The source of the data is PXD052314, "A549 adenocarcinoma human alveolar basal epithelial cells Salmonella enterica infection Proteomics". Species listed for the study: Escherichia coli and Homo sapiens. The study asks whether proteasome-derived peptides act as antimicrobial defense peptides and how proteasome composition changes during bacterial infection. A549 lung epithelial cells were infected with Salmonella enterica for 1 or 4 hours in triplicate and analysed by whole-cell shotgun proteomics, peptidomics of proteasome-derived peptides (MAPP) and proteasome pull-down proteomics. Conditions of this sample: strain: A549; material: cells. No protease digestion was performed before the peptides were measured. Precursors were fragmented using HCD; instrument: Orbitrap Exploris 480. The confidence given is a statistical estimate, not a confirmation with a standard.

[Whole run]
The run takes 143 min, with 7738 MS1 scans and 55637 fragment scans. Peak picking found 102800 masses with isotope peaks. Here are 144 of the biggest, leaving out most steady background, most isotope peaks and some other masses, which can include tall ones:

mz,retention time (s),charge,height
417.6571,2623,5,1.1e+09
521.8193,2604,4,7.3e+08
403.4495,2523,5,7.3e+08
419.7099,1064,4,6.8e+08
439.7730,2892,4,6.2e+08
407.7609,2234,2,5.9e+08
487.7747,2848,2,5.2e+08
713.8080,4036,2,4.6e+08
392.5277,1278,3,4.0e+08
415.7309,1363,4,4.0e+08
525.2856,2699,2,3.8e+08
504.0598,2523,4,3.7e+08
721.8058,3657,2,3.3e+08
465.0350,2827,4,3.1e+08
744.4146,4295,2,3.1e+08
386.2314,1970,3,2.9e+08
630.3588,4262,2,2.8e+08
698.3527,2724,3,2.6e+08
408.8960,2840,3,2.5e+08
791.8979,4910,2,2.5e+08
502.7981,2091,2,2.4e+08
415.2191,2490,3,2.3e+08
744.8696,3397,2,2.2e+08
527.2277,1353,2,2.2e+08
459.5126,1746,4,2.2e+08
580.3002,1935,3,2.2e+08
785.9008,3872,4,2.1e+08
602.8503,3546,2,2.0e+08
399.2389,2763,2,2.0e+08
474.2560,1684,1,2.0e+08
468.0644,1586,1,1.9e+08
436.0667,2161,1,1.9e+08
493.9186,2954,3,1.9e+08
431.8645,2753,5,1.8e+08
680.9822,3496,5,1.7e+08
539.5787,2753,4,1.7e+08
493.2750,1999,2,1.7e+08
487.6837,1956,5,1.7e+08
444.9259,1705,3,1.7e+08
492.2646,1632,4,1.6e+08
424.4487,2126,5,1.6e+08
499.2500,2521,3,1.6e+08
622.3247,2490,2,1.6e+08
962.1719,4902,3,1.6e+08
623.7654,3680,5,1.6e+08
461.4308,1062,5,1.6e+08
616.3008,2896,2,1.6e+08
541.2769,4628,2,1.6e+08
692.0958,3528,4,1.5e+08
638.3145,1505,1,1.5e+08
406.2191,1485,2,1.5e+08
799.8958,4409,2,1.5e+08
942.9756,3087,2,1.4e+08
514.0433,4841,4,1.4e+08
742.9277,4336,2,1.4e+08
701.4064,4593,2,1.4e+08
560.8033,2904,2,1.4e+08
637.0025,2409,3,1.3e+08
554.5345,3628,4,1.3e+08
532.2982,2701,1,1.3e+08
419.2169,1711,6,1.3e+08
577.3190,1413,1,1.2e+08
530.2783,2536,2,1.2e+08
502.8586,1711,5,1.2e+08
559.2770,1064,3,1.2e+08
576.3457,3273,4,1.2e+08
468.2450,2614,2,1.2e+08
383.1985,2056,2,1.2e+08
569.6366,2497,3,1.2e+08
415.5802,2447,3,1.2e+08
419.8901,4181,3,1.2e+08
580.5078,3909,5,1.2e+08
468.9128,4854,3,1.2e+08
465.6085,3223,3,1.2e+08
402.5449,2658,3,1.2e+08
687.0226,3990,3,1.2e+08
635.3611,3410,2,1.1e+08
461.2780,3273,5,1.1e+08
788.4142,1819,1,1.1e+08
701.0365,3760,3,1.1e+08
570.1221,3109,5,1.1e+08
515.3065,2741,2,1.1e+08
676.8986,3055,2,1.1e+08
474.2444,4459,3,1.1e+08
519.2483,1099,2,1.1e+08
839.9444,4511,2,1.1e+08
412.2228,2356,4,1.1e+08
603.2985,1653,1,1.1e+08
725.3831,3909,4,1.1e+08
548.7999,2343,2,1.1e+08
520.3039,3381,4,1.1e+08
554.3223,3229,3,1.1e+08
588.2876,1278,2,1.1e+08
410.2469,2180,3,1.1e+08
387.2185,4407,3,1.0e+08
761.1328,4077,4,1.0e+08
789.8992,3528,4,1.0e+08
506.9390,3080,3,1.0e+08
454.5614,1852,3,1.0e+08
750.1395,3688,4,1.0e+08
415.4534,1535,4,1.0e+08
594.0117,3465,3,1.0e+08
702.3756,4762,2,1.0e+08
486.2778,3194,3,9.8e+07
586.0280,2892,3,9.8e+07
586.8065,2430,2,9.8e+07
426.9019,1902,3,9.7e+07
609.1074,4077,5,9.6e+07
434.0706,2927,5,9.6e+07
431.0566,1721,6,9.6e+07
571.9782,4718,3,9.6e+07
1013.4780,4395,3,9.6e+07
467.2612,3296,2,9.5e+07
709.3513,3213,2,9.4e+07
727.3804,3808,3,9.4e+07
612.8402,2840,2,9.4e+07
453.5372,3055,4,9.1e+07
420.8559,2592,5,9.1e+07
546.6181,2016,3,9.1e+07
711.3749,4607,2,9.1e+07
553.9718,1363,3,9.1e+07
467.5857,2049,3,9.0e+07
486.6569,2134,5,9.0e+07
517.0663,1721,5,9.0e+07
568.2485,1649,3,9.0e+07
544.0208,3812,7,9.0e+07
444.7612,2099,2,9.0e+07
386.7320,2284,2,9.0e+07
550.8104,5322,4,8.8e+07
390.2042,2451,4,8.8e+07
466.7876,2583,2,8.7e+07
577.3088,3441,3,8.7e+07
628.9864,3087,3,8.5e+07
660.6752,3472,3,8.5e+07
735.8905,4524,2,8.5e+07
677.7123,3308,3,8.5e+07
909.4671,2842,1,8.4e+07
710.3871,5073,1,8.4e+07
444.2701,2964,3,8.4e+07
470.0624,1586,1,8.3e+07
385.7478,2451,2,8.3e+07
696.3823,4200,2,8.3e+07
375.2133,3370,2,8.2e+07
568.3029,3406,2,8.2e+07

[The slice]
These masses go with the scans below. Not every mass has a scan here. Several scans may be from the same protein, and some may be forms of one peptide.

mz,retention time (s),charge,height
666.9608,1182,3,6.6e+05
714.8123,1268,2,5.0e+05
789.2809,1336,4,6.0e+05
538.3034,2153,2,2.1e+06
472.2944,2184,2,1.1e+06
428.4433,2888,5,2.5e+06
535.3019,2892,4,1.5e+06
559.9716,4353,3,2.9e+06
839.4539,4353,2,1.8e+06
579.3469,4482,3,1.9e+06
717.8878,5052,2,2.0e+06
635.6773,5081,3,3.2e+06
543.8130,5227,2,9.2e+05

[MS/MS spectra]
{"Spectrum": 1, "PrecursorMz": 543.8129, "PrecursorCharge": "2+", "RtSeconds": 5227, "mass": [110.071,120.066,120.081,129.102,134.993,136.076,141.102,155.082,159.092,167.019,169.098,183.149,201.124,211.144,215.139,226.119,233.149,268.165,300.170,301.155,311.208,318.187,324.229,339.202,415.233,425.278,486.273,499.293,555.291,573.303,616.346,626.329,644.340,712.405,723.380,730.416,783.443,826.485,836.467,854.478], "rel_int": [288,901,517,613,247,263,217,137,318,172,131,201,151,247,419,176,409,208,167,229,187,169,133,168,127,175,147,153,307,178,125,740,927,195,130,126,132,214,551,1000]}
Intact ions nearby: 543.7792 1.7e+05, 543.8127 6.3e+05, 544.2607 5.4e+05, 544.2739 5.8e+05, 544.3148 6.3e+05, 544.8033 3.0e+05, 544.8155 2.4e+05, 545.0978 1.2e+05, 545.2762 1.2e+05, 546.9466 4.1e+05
First choice: APGLFGTPLLT
Certainty: near certain, 98%
Assignments: 120.066 y1, 233.149 y2, 169.098 b2, 226.119 b3, 339.202 b4, 486.273 b5, 644.340 b7, 854.478 b9, 215.139 y2-18, 425.278 y4-18, 730.416 y7-18, 626.329 b7-18, 723.380 b8-18, 836.467 b9-18, 141.102 a2, 311.208 a4, 616.346 a7, 826.485 a9, 155.082 internal-PG, 183.149 internal-PL-28, 211.144 internal-PL, 268.165 internal-PGL, 324.229 internal-PLL, 415.233 internal-PGLF, 573.303 internal-PGLFGT, 120.081 immonium F

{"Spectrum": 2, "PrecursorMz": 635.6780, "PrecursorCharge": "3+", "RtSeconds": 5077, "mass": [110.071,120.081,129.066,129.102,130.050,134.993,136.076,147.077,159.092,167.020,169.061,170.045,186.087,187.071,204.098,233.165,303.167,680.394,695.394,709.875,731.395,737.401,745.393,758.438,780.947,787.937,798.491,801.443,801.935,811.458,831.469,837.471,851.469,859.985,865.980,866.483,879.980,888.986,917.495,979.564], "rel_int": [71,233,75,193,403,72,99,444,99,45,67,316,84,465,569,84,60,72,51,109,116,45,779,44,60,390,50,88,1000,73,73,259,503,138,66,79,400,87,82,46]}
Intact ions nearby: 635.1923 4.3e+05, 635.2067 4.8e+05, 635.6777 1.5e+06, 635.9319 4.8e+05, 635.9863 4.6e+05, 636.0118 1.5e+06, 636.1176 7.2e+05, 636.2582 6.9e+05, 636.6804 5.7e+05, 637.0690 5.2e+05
First choice: AGDTSGDYRRLLLAIVGQ
Certainty: near certain, 99%
Assignments: 147.077 y1, 204.098 y2, 303.167 y3, 780.947 y14(2+), 831.469 y15(2+), 888.986 y16(2+), 917.495 y17(2+), 129.066 b2, 709.875 b13(2+), 745.393 b14(2+), 801.935 b15(2+), 851.469 b16(2+), 879.980 b17(2+), 130.050 y1-17, 186.087 y2-18, 187.071 y2-17, 136.076 immonium Y

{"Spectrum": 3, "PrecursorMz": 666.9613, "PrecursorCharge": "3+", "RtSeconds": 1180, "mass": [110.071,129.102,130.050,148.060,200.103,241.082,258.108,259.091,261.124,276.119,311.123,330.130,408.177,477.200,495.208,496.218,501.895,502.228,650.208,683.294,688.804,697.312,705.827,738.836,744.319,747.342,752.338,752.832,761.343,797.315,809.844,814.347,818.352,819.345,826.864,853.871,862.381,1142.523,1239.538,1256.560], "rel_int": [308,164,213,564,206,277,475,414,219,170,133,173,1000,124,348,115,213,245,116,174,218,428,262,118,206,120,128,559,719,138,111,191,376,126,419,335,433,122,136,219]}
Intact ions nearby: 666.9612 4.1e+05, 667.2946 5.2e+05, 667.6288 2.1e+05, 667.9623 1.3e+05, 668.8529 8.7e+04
First choice: QGNRDENQSINHQMAQE
Certainty: near certain, 99%
Assignments: 148.060 y1, 276.119 y2, 814.347 b7, 1142.523 b10, 1256.560 b11, 697.312 b12(2+), 761.343 b13(2+), 826.864 b14(2+), 862.381 b15(2+), 130.050 y1-18, 258.108 y2-18, 259.091 y2-17, 330.130 y3-17, 797.315 b7-17, 1239.538 b11-17, 688.804 b12-17(2+), 752.338 b13-18(2+), 752.832 b13-17(2+), 818.352 b14-17(2+), 853.871 b15-17(2+), 200.103 internal-AQ, 110.071 immonium H

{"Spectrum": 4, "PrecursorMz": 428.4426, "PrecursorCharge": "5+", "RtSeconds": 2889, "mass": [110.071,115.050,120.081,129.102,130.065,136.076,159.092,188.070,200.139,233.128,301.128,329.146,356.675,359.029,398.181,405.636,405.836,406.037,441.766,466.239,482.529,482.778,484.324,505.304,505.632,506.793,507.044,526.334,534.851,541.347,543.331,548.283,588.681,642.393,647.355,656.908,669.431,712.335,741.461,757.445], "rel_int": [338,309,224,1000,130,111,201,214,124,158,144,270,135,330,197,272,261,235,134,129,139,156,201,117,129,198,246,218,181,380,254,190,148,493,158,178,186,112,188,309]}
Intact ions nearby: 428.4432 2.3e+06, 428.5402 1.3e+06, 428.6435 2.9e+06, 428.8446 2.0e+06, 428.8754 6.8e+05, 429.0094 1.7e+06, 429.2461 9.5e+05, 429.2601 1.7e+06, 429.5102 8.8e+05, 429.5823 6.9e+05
First choice: GGPYHIGGSPFKAKVTGPRLV
Certainty: very likely, 90%
Assignments: 484.324 y4, 541.347 y5, 642.393 y6, 741.461 y7, 534.851 y10(2+), 656.908 y12(2+), 757.445 y15(2+), 505.304 y15(3+), 588.681 y17(3+), 405.636 y19(5+), 115.050 b2, 526.334 y10-17(2+), 398.181 internal-PYH, 110.071 immonium H, 120.081 immonium F, 136.076 immonium Y, 405.836 y19(5+) iso1, 406.037 y19(5+) iso2

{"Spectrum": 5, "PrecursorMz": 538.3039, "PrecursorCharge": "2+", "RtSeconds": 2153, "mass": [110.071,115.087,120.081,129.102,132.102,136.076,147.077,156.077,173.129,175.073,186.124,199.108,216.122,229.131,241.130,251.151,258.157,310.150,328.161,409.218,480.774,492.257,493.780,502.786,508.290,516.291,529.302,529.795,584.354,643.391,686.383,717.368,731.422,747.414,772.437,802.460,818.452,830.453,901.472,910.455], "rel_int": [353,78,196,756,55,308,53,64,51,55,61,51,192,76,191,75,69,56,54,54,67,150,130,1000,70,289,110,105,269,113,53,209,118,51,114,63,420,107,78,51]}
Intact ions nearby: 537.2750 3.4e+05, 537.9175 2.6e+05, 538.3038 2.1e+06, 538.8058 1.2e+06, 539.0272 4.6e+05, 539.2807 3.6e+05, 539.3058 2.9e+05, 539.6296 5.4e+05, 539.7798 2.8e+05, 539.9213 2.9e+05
First choice: TRSFPQLRA
Certainty: near certain, 99%
Assignments: 584.354 y5, 731.422 y6, 818.452 y7, 258.157 b2, 492.257 b4, 717.368 b6, 830.453 b7, 493.780 b8(2+), 229.131 y2-17, 241.130 b2-17, 328.161 b3-17, 802.460 a7, 529.302 p-18(2+), 529.795 p-17(2+), 120.081 immonium F

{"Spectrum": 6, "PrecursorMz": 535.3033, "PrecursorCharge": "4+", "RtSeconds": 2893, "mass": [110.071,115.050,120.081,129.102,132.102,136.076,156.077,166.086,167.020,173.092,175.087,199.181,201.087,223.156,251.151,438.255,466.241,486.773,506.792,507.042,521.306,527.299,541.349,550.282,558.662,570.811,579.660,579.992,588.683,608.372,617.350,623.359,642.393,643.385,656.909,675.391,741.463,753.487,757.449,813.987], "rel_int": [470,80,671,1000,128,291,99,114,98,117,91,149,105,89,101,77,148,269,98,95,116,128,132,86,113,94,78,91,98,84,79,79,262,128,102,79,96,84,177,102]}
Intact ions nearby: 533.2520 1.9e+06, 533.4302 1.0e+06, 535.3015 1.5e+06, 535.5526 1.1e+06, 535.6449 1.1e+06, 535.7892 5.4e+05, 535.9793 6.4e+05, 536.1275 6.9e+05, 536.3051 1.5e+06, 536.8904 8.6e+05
Same neutral mass as scan 4, at another charge and at about the same time. Shared peaks include scan 4's b2, y5, y6, y7, y12(2+), y15(2+) and y17(3+).
First choice: GGPYHIGGSPFKAKVTGPRLV
Certainty: very likely, 90%
Assignments: 541.349 y5, 642.393 y6, 741.463 y7, 656.909 y12(2+), 757.449 y15(2+), 813.987 y16(2+), 588.683 y17(3+), 675.391 y19(3+), 506.792 y19(4+), 115.050 b2, 223.156 internal-HI-28, 251.151 internal-HI, 110.071 immonium H, 120.081 immonium F, 136.076 immonium Y, 507.042 y19(4+) iso1

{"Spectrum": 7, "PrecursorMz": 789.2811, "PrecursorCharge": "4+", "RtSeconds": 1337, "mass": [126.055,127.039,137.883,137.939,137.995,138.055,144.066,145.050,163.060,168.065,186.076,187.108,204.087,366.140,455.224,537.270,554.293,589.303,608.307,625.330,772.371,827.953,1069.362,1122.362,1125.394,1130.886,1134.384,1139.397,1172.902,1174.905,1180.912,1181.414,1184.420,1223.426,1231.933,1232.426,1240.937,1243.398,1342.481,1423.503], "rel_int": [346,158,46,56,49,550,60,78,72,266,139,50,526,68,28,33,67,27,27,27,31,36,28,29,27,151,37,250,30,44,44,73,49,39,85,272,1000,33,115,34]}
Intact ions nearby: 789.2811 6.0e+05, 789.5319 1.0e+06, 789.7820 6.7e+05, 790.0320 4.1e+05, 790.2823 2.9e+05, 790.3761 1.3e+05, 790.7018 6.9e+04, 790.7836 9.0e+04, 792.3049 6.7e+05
First choice: no peptide assigned

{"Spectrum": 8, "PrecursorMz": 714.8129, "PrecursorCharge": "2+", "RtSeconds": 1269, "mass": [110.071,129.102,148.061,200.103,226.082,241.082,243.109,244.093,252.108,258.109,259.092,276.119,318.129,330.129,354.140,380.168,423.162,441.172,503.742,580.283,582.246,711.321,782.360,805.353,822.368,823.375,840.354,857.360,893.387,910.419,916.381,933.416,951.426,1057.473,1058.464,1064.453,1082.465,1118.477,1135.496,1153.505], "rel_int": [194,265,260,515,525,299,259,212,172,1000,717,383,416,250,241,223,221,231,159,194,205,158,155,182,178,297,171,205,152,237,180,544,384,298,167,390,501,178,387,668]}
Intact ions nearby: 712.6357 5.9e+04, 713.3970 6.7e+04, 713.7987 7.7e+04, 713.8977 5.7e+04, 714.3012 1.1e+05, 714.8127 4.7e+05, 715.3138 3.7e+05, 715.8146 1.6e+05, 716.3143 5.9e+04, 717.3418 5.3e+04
Relative to scan 3, the neutral mass is about 570.25 Da lighter. Recurring here: scan 3's y1 and y2. Moved by the same mass: scan 3's b7 to 244.093 (b2 here).
First choice: ENQSINHQMAQE
Certainty: near certain, 99%
Assignments: 148.061 y1, 276.119 y2, 857.360 y7, 1057.473 y9, 244.093 b2, 823.375 b7, 951.426 b8, 1082.465 b9, 1153.505 b10, 258.109 y2-18, 259.092 y2-17, 330.129 y3-17, 226.082 b2-18, 354.140 b3-18, 441.172 b4-18, 805.353 b7-18, 933.416 b8-18, 1064.453 b9-18, 1135.496 b10-18, 200.103 internal-AQ, 243.109 internal-NQ, 252.108 internal-NH, 380.168 internal-NHQ, 110.071 immonium H

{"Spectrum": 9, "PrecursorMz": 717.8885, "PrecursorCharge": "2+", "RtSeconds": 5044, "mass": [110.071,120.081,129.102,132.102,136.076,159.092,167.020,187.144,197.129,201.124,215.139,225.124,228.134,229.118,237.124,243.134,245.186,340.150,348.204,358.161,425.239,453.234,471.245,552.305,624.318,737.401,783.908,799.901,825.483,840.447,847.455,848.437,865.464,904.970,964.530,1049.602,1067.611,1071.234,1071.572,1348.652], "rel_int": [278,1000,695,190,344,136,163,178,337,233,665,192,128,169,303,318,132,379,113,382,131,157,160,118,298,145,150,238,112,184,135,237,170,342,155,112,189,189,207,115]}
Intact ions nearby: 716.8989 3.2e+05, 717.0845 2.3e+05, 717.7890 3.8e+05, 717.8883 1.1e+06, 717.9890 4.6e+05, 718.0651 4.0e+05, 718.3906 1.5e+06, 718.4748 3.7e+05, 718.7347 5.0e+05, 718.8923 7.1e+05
First choice: EIDLVQIKQMFA
Certainty: near certain, 99%
Assignments: 237.124 y2, 624.318 y5, 737.401 y6, 865.464 y7, 964.530 y8, 243.134 b2, 358.161 b3, 471.245 b4, 1067.611 b9, 848.437 y7-17, 225.124 b2-18, 340.150 b3-18, 453.234 b4-18, 552.305 b5-18, 1049.602 b9-18, 215.139 a2, 201.124 internal-ID-28, 228.134 internal-VQ, 229.118 internal-ID, 120.081 immonium F

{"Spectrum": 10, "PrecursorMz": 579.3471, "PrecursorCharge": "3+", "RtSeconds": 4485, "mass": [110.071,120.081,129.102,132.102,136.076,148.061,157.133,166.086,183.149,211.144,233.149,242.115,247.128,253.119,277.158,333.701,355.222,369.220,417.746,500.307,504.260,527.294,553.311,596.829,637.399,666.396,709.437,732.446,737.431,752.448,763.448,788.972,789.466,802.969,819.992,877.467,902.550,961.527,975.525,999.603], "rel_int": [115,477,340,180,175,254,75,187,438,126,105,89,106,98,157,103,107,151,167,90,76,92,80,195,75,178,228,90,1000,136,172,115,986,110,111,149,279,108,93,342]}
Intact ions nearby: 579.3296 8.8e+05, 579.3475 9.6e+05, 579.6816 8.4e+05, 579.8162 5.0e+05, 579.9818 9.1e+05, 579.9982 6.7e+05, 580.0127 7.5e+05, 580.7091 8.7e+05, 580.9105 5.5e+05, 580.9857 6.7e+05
First choice: PIARDLAPIGIRVMTI
Certainty: near certain, 99%
Assignments: 132.102 y1, 233.149 y2, 732.446 y6, 789.466 y7, 902.550 y8, 999.603 y9, 500.307 y9(2+), 763.448 y14(2+), 819.992 y15(2+), 211.144 b2, 553.311 b5, 277.158 b5(2+), 666.396 b6, 333.701 b6(2+), 737.431 b7, 369.220 b7(2+), 417.746 b8(2+), 752.448 b14(2+), 802.969 b15(2+), 183.149 a2, 709.437 a7

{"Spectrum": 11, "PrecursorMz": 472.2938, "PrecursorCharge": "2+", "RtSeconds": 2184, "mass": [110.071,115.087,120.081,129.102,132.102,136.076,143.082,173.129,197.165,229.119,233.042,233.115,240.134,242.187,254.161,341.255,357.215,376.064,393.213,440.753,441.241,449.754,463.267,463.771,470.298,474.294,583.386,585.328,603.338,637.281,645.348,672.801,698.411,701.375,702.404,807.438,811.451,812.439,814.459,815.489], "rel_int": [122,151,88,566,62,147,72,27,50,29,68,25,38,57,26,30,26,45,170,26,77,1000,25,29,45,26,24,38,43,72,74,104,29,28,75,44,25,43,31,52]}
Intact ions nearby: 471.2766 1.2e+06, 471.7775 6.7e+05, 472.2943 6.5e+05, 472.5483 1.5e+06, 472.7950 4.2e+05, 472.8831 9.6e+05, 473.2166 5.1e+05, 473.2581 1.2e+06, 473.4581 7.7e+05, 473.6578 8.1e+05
First choice: KLVEKLDV
Certainty: likely, 75%
Close rivals: KIVELVKD [long shot, 15%]
More than one peptide fits the precursor and some of the fragments.
Assignments (best match): 233.115 y2, 474.294 y4, 603.338 y5, 702.404 y6, 815.489 y7, 242.187 b2, 341.255 b3, 470.298 b4, 585.328 y5-18

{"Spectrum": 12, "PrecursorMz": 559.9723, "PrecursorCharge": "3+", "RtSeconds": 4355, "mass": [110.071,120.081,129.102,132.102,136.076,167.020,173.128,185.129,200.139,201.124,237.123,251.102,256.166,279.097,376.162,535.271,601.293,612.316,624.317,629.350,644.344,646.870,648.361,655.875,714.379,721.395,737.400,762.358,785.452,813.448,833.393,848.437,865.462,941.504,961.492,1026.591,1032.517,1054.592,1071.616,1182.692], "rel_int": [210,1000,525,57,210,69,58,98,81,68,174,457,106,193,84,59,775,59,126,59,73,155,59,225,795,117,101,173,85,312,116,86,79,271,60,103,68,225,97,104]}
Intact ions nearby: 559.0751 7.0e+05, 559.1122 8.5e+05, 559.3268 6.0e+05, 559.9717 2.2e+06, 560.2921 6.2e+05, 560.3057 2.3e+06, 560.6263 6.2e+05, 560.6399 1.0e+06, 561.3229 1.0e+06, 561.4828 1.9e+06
Compared with scan 9, this peptide measures about 243.13 Da heavier. The peaks in common include that scan's y2, y5, y6 and y7. Moved by the same mass: scan 9's b3 to 601.293 (b5 here), b4 to 714.379 (b6 here).
First choice: RSEIDLVQIKQMFA
Certainty: near certain, 99%
Assignments: 237.123 y2, 624.317 y5, 737.400 y6, 865.462 y7, 601.293 b5, 714.379 b6, 813.448 b7, 941.504 b8, 1054.592 b9, 1182.692 b10, 655.875 b11(2+), 721.395 b12(2+), 848.437 y7-17, 646.870 b11-18(2+), 785.452 a7, 1026.591 a9, 535.271 internal-KQMF, 120.081 immonium F
Probable co-eluting peptide: DYLAALAKAPFAAHGY/3 at m/z 560.29, with 279.097 b2, 376.162 y3, 762.358 y7, 833.393 y8, 961.492 y9

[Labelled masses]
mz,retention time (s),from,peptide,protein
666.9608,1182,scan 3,QGNRDENQSINHQMAQE,ANXA7
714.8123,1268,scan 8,ENQSINHQMAQE,ANXA7
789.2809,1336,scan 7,unlabelled,-
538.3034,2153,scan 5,TRSFPQLRA,ANXA7
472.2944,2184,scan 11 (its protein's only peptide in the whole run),KLVEKLDV (uncertain),"FERMT2, if the peptide is right (rests on one peptide)"
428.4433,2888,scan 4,GGPYHIGGSPFKAKVTGPRLV,FLNA
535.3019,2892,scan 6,GGPYHIGGSPFKAKVTGPRLV,FLNA
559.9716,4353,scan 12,RSEIDLVQIKQMFA,ANXA7
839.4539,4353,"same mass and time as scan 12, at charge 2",RSEIDLVQIKQMFA,ANXA7
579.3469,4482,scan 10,PIARDLAPIGIRVMTI,HSD17B10
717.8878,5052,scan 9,EIDLVQIKQMFA,ANXA7
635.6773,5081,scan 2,AGDTSGDYRRLLLAIVGQ,ANXA7
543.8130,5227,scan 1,APGLFGTPLLT,HSD17B10

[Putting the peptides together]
- Scans 1 and 10: 2 peptides of 3-hydroxyacyl-CoA dehydrogenase type-2 (HSD17B10, Q99714). These scans cover residues 181-207 of its 261 residues.
- Scans 2, 3, 5, 8, 9 and 12: 6 peptides of Annexin A7 (ANXA7, P20073). These scans cover residues 328-344, 370-378, 446-459 and 471-488 of its 488 residues.